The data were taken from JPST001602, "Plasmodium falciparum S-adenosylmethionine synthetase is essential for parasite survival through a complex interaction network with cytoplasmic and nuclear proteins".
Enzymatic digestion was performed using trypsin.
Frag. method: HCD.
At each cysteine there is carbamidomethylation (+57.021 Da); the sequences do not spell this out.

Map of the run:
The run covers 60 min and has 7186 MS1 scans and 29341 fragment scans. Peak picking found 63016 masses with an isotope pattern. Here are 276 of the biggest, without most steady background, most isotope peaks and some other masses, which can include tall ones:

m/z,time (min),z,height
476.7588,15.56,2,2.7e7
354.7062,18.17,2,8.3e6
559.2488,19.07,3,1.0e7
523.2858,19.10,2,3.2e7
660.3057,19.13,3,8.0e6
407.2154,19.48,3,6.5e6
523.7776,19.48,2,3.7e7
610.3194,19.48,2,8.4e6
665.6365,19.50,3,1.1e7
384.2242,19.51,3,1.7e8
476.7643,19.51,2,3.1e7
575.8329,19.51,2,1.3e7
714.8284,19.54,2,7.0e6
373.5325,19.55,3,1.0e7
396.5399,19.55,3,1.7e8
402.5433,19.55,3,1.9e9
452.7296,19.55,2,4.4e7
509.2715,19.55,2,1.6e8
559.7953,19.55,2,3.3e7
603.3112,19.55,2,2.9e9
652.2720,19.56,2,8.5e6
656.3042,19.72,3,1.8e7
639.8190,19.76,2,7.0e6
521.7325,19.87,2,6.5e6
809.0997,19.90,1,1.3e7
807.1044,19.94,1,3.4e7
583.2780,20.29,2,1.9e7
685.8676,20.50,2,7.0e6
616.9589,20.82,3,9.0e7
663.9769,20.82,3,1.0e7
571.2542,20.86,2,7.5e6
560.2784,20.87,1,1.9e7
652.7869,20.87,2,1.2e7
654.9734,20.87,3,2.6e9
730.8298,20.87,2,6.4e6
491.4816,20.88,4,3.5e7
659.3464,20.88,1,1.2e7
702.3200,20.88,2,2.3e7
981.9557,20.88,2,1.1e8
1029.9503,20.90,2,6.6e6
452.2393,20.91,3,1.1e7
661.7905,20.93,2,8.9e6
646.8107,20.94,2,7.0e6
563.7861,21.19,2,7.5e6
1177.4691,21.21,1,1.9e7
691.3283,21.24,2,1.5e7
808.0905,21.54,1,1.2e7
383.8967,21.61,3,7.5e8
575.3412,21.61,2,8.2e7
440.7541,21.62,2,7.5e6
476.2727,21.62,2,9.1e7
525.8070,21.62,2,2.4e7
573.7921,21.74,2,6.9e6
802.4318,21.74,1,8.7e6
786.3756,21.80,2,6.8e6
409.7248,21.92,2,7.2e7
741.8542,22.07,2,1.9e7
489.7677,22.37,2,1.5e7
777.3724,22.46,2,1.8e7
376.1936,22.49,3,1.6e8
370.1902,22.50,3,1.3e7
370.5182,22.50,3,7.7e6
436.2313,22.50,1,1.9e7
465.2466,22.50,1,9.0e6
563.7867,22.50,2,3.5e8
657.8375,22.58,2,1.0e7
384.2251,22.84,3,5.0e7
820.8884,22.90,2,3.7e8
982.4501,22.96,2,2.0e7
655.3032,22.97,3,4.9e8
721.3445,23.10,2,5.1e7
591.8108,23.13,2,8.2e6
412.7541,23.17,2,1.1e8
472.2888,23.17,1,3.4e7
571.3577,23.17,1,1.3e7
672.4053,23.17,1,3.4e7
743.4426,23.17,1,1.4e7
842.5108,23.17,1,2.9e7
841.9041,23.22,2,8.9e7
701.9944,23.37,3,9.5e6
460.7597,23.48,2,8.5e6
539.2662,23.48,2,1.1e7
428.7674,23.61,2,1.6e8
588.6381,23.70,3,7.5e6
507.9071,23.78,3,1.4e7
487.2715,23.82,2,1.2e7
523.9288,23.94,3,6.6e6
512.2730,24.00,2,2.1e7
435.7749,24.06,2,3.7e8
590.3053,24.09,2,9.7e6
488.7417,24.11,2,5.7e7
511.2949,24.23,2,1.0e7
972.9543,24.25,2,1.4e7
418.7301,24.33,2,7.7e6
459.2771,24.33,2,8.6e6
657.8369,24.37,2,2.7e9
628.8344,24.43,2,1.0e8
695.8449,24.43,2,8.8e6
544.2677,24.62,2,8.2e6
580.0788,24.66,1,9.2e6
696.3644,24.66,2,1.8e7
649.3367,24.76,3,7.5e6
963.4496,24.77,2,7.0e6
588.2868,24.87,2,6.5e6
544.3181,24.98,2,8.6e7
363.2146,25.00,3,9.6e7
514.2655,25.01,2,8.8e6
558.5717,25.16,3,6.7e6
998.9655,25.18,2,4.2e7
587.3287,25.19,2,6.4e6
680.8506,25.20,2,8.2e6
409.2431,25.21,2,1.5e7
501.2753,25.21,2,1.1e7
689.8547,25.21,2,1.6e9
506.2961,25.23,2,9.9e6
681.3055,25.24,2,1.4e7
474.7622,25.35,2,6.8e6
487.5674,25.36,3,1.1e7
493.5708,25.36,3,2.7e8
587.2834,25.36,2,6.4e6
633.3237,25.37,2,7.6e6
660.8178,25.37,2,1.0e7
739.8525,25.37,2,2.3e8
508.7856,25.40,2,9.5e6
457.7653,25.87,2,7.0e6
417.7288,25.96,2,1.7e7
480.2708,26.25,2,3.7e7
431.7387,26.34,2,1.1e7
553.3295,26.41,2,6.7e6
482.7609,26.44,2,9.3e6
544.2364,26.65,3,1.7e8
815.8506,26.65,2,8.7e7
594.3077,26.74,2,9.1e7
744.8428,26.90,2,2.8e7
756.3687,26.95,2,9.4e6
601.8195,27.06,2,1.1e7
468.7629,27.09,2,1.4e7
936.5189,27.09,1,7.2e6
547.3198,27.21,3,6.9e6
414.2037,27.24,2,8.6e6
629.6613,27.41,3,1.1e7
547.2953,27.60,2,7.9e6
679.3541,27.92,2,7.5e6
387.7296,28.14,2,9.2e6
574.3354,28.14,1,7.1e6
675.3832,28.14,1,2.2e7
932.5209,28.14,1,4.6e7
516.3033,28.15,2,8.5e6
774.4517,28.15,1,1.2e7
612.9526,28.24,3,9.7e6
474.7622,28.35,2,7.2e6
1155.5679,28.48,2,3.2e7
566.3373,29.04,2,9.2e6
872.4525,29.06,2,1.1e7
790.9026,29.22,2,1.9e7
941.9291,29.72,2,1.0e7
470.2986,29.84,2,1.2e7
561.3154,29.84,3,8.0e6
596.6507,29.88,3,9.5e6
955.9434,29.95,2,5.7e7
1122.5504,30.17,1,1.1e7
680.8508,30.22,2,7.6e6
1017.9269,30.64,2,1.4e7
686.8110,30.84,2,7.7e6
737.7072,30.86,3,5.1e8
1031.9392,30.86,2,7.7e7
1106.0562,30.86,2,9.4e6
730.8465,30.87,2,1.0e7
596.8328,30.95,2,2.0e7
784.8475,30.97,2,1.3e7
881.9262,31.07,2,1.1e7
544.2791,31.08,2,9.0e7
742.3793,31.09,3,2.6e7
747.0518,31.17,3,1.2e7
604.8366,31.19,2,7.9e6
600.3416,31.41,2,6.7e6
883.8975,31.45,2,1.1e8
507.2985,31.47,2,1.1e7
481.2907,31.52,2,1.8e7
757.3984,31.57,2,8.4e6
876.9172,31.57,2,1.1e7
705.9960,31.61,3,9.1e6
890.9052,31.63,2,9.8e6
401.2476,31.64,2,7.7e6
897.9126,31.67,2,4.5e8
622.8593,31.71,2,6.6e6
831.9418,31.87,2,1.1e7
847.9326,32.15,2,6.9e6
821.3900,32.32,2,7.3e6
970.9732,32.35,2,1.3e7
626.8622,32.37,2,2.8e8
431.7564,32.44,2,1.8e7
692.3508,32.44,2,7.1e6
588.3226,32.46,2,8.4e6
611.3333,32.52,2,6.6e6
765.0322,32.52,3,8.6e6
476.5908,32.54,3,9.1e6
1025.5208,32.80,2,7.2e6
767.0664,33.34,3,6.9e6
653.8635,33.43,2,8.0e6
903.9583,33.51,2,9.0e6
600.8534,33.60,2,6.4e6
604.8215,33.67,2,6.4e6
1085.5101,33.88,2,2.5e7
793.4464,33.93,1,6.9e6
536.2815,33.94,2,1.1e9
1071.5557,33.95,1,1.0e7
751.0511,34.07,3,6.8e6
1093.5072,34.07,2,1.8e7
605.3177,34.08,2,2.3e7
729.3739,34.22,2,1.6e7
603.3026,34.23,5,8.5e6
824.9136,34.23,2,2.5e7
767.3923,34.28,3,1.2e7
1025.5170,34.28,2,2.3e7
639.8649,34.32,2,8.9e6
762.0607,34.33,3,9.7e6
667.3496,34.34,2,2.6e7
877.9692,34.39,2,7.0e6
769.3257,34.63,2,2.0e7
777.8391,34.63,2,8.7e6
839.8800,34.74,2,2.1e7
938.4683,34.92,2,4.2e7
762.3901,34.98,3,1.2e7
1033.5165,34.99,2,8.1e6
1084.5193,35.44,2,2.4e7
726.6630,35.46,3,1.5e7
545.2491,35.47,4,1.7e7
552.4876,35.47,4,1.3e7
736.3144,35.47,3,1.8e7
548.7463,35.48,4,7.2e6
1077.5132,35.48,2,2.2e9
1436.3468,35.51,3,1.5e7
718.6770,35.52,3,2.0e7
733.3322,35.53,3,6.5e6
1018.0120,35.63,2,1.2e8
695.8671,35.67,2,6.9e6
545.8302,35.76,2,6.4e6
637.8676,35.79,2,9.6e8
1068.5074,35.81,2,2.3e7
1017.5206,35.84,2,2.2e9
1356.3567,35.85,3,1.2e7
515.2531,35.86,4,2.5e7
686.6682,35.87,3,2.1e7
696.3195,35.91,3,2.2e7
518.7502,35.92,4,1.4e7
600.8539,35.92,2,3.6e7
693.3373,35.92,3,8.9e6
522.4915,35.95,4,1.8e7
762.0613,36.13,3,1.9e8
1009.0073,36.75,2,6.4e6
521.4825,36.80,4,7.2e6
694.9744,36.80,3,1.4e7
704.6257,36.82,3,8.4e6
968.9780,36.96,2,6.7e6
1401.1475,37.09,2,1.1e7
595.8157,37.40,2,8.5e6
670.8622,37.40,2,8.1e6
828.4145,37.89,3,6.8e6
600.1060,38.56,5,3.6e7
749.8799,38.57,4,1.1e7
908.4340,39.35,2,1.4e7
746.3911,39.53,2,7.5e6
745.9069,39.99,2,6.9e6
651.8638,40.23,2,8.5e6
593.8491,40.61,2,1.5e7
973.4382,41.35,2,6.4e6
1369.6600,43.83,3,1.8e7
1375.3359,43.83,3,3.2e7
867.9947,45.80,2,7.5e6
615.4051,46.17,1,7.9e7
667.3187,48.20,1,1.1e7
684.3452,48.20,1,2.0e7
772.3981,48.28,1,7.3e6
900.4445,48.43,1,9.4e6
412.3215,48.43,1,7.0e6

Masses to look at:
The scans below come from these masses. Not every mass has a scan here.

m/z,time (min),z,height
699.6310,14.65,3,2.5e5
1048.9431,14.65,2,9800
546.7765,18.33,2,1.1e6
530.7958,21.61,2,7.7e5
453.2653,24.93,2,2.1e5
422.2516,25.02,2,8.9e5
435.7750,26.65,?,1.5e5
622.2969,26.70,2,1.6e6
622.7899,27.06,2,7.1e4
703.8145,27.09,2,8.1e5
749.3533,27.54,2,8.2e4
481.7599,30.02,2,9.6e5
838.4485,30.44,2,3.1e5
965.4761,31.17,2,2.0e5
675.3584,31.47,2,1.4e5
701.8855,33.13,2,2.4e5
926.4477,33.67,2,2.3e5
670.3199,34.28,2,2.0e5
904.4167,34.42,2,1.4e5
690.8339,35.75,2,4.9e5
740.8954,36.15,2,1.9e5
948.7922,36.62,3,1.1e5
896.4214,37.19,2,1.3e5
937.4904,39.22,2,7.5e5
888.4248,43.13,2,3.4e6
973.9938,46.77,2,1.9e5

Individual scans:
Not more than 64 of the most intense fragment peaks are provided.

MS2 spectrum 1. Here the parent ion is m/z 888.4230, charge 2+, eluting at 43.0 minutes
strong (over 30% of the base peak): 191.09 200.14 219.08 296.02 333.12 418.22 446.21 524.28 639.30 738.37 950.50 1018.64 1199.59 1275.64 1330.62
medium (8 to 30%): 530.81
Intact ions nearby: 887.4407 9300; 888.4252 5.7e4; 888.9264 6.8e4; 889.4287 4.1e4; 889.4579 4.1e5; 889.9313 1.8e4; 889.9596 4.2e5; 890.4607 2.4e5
Candidates, best first:
1. SMNIMNSFLVDTFEK - very high
Ion assignments: y(4) = 524.28, y(5) = 639.30, y(6) = 738.37, y(10) = 1199.59, y(11) = 1330.62, b(2) = 219.08, b(3) = 333.12, b(4) = 446.21, a(2) = 191.09, a(4) = 418.22

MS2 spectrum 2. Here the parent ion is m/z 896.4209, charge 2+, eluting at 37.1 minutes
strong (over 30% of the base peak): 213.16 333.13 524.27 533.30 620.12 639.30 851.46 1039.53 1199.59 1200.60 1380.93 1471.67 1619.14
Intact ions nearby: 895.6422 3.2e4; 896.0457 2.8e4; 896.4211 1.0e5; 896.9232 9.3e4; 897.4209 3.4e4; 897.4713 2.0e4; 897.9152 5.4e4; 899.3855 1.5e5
Relative to scan 1, the neutral mass is about 16.00 Da heavier. Recurring here: scan 1's b(3), y(4), y(5) and y(10).
Candidates, best first:
1. SMNIM[Oxidation]NSFLVDTFEK - high
Ion assignments: y(4) = 524.27, y(5) = 639.30, y(7) = 851.46, y(10) = 1199.59, b(3) = 333.13, int LV = 213.16, y(10) isotope = 1200.60

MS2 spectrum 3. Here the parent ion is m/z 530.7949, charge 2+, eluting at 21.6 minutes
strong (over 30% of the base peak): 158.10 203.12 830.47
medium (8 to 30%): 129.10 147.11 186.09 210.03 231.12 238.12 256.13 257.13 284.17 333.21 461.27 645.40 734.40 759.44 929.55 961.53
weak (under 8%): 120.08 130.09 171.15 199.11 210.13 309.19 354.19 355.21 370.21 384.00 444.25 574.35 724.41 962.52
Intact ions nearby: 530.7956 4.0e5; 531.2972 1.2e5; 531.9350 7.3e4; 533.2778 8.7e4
Candidates, best first:
1. MVANAIQSVK - very high
Ion assignments: y(1) = 147.11, y(3) = 333.21, y(4) = 461.27, y(5) = 574.35, y(6) = 645.40, y(7) = 759.44, y(8) = 830.47, y(9) = 929.55, b(2) = 231.12, y(1)-H2O = 129.10, y(1)-NH3 = 130.09, y(4)-NH3 = 444.25, a(2) = 203.12, int AN = 186.09, int ANA = 257.13, int ANAI = 370.21

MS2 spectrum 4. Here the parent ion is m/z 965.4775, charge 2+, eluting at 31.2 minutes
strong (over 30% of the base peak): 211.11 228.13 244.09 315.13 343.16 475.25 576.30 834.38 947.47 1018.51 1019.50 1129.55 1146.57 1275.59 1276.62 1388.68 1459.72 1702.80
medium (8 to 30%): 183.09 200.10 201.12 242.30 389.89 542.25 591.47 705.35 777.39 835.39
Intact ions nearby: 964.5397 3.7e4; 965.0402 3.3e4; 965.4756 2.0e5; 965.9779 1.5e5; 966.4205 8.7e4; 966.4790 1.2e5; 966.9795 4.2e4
Candidates, best first:
1. VQDQAIEQAIEETAEQK - very high
Ion assignments: y(4) = 475.25, y(5) = 576.30, y(6) = 705.35, y(7) = 834.38, y(8) = 947.47, y(9) = 1018.51, y(10) = 1146.57, y(11) = 1275.59, y(12) = 1388.68, y(13) = 1459.72, y(15) = 1702.80, b(2) = 228.13, b(3) = 343.16, b(5) = 542.25, y(10)-NH3 = 1129.55, b(2)-NH3 = 211.11, int QA = 200.10, int QD = 244.09, int DQA = 315.13

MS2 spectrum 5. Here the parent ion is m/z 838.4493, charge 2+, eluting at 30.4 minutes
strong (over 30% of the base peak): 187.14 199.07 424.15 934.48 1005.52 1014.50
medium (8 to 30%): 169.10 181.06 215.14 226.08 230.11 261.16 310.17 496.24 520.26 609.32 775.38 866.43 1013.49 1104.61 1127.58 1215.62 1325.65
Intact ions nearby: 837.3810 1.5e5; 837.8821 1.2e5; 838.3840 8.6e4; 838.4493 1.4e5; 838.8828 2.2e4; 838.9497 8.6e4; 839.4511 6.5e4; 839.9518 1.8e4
Candidates, best first:
1. TITQQVAPGFIMQNK - high
Ion assignments: y(2) = 261.16, y(4) = 520.26, y(8) = 934.48, y(9) = 1005.52, y(10) = 1104.61, b(2) = 215.14, y(11)-NH3 = 1215.62, a(2) = 187.14, int AP = 169.10, int TQ = 230.11

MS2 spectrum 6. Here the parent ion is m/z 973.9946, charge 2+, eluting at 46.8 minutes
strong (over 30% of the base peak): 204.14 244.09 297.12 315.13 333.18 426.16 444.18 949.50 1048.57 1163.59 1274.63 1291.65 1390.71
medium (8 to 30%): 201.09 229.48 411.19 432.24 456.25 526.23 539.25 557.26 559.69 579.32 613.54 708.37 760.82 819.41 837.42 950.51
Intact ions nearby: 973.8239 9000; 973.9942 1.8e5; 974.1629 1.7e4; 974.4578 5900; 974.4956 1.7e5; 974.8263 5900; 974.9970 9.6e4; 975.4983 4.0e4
Candidates, best first:
1. EANEIVQDVLQEFVEGK - very high
Ion assignments: y(2) = 204.14, y(3) = 333.18, y(4) = 432.24, y(5) = 579.32, y(6) = 708.37, y(8) = 949.50, y(9) = 1048.57, y(10) = 1163.59, y(11) = 1291.65, y(12) = 1390.71, b(2) = 201.09, b(3) = 315.13, b(4) = 444.18, b(5) = 557.26, y(11)-NH3 = 1274.63, b(3)-H2O = 297.12, b(4)-H2O = 426.16, b(5)-H2O = 539.25, int NE = 244.09, int NEIV = 456.25

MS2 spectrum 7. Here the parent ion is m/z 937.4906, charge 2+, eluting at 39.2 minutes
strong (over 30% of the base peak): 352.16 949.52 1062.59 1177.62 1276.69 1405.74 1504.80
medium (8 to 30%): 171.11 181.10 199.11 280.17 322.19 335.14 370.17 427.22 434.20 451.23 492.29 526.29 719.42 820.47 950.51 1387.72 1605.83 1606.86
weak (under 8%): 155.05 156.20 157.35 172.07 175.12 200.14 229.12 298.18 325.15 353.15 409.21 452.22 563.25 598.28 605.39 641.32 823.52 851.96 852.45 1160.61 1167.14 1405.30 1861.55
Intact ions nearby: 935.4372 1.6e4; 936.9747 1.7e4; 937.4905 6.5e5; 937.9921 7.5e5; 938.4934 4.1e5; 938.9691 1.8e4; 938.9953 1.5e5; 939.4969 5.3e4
Candidates, best first:
1. GNPTVEVDLETNLGIFR - very high
Ion assignments: y(1) = 175.12, y(2) = 322.19, y(4) = 492.29, y(6) = 719.42, y(7) = 820.47, y(8) = 949.52, y(9) = 1062.59, y(10) = 1177.62, y(11) = 1276.69, y(12) = 1405.74, y(13) = 1504.80, y(15)++ = 851.96, b(2) = 172.07, b(4) = 370.17, b(6) = 598.28, y(12)-H2O = 1387.72, b(2)-NH3 = 155.05, b(4)-H2O = 352.16, b(4)-NH3 = 353.15, b(5)-H2O = 451.23, int LG = 171.11, int PT-H2O = 181.10, int PT = 199.11, int VE = 229.12, int PTV-H2O = 280.17, int PTV = 298.18, int PTVE = 427.22, int PTVEV = 526.29, int PTVEVD = 641.32

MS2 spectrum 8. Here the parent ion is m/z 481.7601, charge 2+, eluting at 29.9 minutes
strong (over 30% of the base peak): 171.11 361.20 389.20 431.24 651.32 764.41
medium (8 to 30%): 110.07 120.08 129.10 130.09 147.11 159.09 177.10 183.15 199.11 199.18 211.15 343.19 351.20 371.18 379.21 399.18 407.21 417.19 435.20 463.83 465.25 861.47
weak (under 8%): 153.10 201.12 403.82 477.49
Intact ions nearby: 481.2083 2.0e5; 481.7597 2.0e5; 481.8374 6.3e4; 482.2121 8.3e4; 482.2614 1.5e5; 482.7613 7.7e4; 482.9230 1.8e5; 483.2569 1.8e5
Candidates, best first:
1. TPLWNGFK - very high
Ion assignments: y(1) = 147.11, y(3) = 351.20, y(4) = 465.25, y(5) = 651.32, y(6) = 764.41, y(7) = 861.47, y(7)++ = 431.24, b(2) = 199.11, y(1)-H2O = 129.10, y(1)-NH3 = 130.09, a(2) = 171.11, int PL-CO = 183.15, int PL = 211.15, F immonium = 120.08, W immonium = 159.09

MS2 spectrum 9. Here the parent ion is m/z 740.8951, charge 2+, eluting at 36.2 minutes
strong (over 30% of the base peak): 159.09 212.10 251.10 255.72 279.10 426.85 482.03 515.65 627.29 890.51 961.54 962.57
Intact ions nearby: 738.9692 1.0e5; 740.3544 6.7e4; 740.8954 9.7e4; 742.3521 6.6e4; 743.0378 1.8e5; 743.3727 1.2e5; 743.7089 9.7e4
Candidates, best first:
1. YDLQAGANIAGFLK - low
Ion assignments: y(9) = 890.51, y(10) = 961.54, b(2) = 279.10, a(2) = 251.10

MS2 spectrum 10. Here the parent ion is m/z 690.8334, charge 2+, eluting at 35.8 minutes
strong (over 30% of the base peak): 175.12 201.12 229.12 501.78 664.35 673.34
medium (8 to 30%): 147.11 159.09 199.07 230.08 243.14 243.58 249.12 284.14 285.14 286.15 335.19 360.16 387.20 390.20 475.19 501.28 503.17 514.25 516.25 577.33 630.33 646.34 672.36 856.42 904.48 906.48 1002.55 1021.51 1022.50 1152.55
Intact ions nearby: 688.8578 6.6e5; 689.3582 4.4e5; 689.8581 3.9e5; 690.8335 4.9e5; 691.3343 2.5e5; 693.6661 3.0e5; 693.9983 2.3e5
Candidates, best first:
1. DLMDEISEISTK - very high
Ion assignments: y(1) = 147.11, y(3) = 335.19, y(5) = 577.33, y(6) = 664.35, y(8) = 906.48, y(9) = 1021.51, y(10) = 1152.55, b(2) = 229.12, b(3) = 360.16, b(4) = 475.19, y(6)-H2O = 646.34, a(2) = 201.12

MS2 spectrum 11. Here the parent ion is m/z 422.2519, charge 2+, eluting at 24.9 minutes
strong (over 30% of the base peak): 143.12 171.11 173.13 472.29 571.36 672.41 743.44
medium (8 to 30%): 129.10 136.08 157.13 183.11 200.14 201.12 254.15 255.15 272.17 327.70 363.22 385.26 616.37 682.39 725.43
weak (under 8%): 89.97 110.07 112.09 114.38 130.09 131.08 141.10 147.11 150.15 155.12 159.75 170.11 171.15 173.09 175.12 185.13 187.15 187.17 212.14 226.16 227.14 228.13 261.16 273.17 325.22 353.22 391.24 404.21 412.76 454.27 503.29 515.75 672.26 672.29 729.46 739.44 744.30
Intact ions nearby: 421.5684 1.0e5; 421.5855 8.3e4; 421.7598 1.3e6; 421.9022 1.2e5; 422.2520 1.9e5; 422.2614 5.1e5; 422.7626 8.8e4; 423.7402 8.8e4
Candidates, best first:
1. NLLEINK - very low
2. NIIELNK - very low
Ion assignments under the best match: y(1) = 147.11, y(2) = 261.16, y(4) = 503.29, y(5) = 616.37, y(6) = 729.46, b(2) = 228.13, y(1)-H2O = 129.10, y(1)-NH3 = 130.09, a(2) = 200.14
Apparently also in the isolation window: VATVSLPR (2+, m/z 421.76): b(2) = 171.11, y(1) = 175.12, y(2) = 272.17, y(3) = 385.26, y(4) = 472.29, y(5) = 571.36, y(6) = 672.41, y(7) = 743.44

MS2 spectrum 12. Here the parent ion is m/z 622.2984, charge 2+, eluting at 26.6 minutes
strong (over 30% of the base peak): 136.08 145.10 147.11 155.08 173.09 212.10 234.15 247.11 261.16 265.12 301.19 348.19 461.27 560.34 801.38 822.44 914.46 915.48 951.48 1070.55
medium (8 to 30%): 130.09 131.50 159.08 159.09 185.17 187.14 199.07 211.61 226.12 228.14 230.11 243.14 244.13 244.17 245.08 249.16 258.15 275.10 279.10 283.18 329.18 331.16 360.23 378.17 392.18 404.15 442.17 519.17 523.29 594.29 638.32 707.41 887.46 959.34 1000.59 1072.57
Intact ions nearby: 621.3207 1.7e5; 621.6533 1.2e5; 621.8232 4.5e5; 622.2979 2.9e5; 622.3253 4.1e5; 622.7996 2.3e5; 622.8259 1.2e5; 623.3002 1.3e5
Candidates, best first:
1. EYEDFVLNSK - very high
Ion assignments: y(1) = 147.11, y(2) = 234.15, y(3) = 348.19, y(4) = 461.27, y(5) = 560.34, y(6) = 707.41, y(7) = 822.44, y(8) = 951.48, y(1)-NH3 = 130.09, y(3)-NH3 = 331.16, b(2)-H2O = 275.10, b(3)-H2O = 404.15, b(4)-H2O = 519.17, a(2) = 265.12, Y immonium = 136.08
Apparently also in the isolation window: ATGVLYDYVNK (2+, m/z 621.82): b(2) = 173.09, b(3) = 230.11, y(2) = 261.16, b(4) = 329.18, y(3) = 360.23, y(4) = 523.29, y(5) = 638.32, y(6) = 801.38, y(7) = 914.46, y(9) = 1070.55

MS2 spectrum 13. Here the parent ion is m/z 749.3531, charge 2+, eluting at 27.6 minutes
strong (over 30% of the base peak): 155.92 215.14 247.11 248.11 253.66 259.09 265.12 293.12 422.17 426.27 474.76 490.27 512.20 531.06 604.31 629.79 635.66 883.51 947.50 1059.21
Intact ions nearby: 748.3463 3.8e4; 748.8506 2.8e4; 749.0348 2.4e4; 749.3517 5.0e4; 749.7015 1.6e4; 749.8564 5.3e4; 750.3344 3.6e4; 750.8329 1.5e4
Candidates, best first:
1. EYEEPFVNPVM[Oxidation]K - high
Ion assignments: y(4) = 490.27, y(5) = 604.31, y(8) = 947.50, b(2) = 293.12, y(4)-CH4SO = 426.27, y(8)-CH4SO = 883.51, a(2) = 265.12

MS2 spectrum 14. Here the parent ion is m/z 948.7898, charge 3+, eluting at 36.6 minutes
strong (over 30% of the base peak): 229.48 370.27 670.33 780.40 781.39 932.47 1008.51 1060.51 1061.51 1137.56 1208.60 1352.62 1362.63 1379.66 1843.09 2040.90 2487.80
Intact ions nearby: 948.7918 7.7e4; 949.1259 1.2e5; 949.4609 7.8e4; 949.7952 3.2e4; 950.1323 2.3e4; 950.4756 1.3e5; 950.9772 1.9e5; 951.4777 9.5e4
Candidates, best first:
1. KVDTSGTLEEYELGNAEDIYNNLTR - high
Ion assignments: y(6) = 780.40, y(8) = 1008.51, y(9) = 1137.56, y(10) = 1208.60, y(12) = 1379.66, b(10) = 1060.51, b(12) = 1352.62, y(12)-NH3 = 1362.63, b(10) isotope = 1061.51

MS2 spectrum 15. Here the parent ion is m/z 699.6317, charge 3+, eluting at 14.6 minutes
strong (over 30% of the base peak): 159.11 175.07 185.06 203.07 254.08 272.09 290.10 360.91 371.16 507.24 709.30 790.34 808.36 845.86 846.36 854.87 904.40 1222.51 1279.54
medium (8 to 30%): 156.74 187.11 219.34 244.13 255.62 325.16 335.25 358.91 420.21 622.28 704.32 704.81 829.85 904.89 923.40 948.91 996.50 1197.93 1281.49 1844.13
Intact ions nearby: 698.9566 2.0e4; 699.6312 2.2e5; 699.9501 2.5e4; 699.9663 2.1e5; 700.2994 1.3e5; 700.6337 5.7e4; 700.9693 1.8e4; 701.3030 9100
Candidates, best first:
1. DSSVEGDKGPSDDVSDSSGEK - very high
Ion assignments: y(4) = 420.21, y(5) = 507.24, y(6) = 622.28, y(7) = 709.30, y(8) = 808.36, y(9) = 923.40, y(12) = 1222.51, y(13) = 1279.54, y(14)++ = 704.32, y(16)++ = 790.34, y(17)++ = 854.87, y(18)++ = 904.40, b(2) = 203.07, b(3) = 290.10, y(17)-H2O++ = 845.86, y(17)-NH3++ = 846.36, b(2)-H2O = 185.06, b(3)-H2O = 272.09, b(4)-H2O = 371.16, a(2) = 175.07, int SV-CO = 159.11, int SV = 187.11, int DK = 244.13

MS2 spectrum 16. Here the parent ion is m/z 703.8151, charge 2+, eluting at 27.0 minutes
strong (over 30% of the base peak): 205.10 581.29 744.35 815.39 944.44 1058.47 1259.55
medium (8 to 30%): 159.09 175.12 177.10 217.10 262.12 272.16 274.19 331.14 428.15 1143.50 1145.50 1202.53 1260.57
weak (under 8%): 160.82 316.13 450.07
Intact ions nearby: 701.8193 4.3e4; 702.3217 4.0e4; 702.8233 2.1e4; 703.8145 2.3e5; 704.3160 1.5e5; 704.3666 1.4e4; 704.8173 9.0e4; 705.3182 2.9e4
Candidates, best first:
1. FGGSNEAYCFVR - very high
Ion assignments: y(1) = 175.12, y(2) = 274.19, y(4) = 581.29, y(5) = 744.35, y(6) = 815.39, y(7) = 944.44, y(8) = 1058.47, y(9) = 1145.50, y(10) = 1202.53, y(11) = 1259.55, b(2) = 205.10, b(3) = 262.12, b(4)-H2O = 331.14, a(2) = 177.10, int GGSN = 316.13

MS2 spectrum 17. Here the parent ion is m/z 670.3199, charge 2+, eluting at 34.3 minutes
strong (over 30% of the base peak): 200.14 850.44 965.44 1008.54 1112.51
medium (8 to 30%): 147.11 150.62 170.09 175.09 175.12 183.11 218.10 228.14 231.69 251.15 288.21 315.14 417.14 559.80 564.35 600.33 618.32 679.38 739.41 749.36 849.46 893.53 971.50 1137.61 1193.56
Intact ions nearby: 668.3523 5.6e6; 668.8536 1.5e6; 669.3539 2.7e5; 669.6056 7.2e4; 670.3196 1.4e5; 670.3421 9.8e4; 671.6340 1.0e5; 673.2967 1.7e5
Candidates, best first:
1. NLFDTMSNELR - very high
Ion assignments: y(1) = 175.12, y(2) = 288.21, y(5) = 618.32, y(6) = 749.36, y(8) = 965.44, y(9) = 1112.51, b(2) = 228.14, a(2) = 200.14

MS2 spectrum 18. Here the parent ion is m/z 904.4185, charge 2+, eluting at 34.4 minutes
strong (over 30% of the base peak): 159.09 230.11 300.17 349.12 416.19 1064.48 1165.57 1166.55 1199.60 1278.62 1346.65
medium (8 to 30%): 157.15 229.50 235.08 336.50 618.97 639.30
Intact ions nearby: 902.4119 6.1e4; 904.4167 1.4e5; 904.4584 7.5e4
Against scan 2, this peptide measures about 16.00 Da heavier. The peaks in common include that scan's y(5) and y(10). Shifted by that mass: that scan's b(3) to 349.12.
Candidates, best first:
1. SM[Oxidation]NIM[Oxidation]NSFLVDTFEK - high
Ion assignments: y(5) = 639.30, y(10) = 1199.60, y(11) = 1346.65, b(2) = 235.08, b(3) = 349.12

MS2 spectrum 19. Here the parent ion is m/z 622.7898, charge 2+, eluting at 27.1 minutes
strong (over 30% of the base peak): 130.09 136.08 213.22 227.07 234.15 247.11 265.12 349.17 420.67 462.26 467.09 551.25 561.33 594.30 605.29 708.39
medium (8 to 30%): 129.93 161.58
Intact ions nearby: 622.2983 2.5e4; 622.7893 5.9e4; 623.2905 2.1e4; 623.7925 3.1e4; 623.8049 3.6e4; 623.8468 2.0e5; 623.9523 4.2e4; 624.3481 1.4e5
Relative to scan 12, the neutral mass is about 0.98 Da heavier. The peaks in common include scan 12's y(2). Shifted by that mass: that scan's y(3) to 349.17, y(4) to 462.26, y(5) to 561.33, y(6) to 708.39.
Candidates, best first:
1. EYEDFVLN[Deamidated]SK - very high
Ion assignments: y(2) = 234.15, y(3) = 349.17, y(4) = 462.26, y(5) = 561.33, y(6) = 708.39, y(1)-NH3 = 130.09, a(2) = 265.12, Y immonium = 136.08

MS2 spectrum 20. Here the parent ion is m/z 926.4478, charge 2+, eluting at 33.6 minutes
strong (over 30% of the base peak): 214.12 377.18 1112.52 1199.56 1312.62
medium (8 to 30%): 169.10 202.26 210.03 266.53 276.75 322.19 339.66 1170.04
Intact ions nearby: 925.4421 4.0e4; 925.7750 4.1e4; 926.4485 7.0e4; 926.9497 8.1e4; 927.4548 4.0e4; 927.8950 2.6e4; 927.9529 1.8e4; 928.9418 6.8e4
Candidates, best first:
1. VNYYISPFYDENSIK - high
Ion assignments: y(9) = 1112.52, y(10) = 1199.56, y(11) = 1312.62, b(2) = 214.12, b(3) = 377.18

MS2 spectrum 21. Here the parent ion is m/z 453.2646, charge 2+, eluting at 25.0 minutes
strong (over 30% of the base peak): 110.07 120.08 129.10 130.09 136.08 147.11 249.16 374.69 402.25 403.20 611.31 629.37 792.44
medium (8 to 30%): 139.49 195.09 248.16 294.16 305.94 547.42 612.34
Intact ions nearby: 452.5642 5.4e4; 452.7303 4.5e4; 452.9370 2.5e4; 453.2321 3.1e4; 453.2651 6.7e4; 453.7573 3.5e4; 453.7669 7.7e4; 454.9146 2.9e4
Candidates, best first: unidentified

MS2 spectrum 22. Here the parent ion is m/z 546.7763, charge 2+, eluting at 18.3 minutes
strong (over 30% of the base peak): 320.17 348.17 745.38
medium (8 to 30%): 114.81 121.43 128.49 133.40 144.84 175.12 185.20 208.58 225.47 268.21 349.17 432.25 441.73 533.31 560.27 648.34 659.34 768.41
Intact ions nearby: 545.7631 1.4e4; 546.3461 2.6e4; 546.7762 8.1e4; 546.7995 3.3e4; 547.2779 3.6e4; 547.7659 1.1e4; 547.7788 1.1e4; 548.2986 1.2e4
Candidates, best first:
1. [Gln->pyro-Glu]-QVHPDTGISR - very high
Ion assignments: y(1) = 175.12, y(4) = 432.25, y(5) = 533.31, y(6) = 648.34, y(7) = 745.38, y(8)++ = 441.73, b(3) = 348.17, a(3) = 320.17

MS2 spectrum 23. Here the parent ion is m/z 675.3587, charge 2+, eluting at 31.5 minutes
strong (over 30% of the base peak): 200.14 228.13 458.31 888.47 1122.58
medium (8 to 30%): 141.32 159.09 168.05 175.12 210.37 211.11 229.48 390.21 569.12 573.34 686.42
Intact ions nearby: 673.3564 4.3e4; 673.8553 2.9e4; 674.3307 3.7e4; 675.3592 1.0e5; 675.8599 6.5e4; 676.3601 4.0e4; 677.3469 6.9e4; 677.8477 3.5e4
Candidates, best first:
1. VQSFSDIN[Deamidated]GLLR - very high
Ion assignments: y(1) = 175.12, y(4) = 458.31, y(5) = 573.34, y(6) = 686.42, y(8) = 888.47, y(10) = 1122.58, b(2) = 228.13, b(2)-NH3 = 211.11, a(2) = 200.14

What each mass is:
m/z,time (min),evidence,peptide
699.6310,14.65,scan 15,DSSVEGDKGPSDDVSDSSGEK
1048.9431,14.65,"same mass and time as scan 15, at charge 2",DSSVEGDKGPSDDVSDSSGEK
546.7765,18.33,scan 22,[Gln->pyro-Glu]-QVHPDTGISR
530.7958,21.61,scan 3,MVANAIQSVK
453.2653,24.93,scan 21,unknown
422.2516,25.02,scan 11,NLLEINK (only a guess)
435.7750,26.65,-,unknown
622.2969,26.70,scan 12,EYEDFVLNSK
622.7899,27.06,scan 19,EYEDFVLN[Deamidated]SK
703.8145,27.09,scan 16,FGGSNEAYCFVR
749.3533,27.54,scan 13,EYEEPFVNPVM[Oxidation]K
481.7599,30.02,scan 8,TPLWNGFK
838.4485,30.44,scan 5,TITQQVAPGFIMQNK
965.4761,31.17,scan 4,VQDQAIEQAIEETAEQK
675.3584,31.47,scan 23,VQSFSDIN[Deamidated]GLLR
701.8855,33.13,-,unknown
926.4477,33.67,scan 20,VNYYISPFYDENSIK
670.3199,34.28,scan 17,NLFDTMSNELR
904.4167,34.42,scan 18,SM[Oxidation]NIM[Oxidation]NSFLVDTFEK
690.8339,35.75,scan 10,DLMDEISEISTK
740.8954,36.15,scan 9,YDLQAGANIAGFLK (uncertain)
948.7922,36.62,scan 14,KVDTSGTLEEYELGNAEDIYNNLTR
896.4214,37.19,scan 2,SMNIM[Oxidation]NSFLVDTFEK
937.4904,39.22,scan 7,GNPTVEVDLETNLGIFR
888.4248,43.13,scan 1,SMNIMNSFLVDTFEK
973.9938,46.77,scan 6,EANEIVQDVLQEFVEGK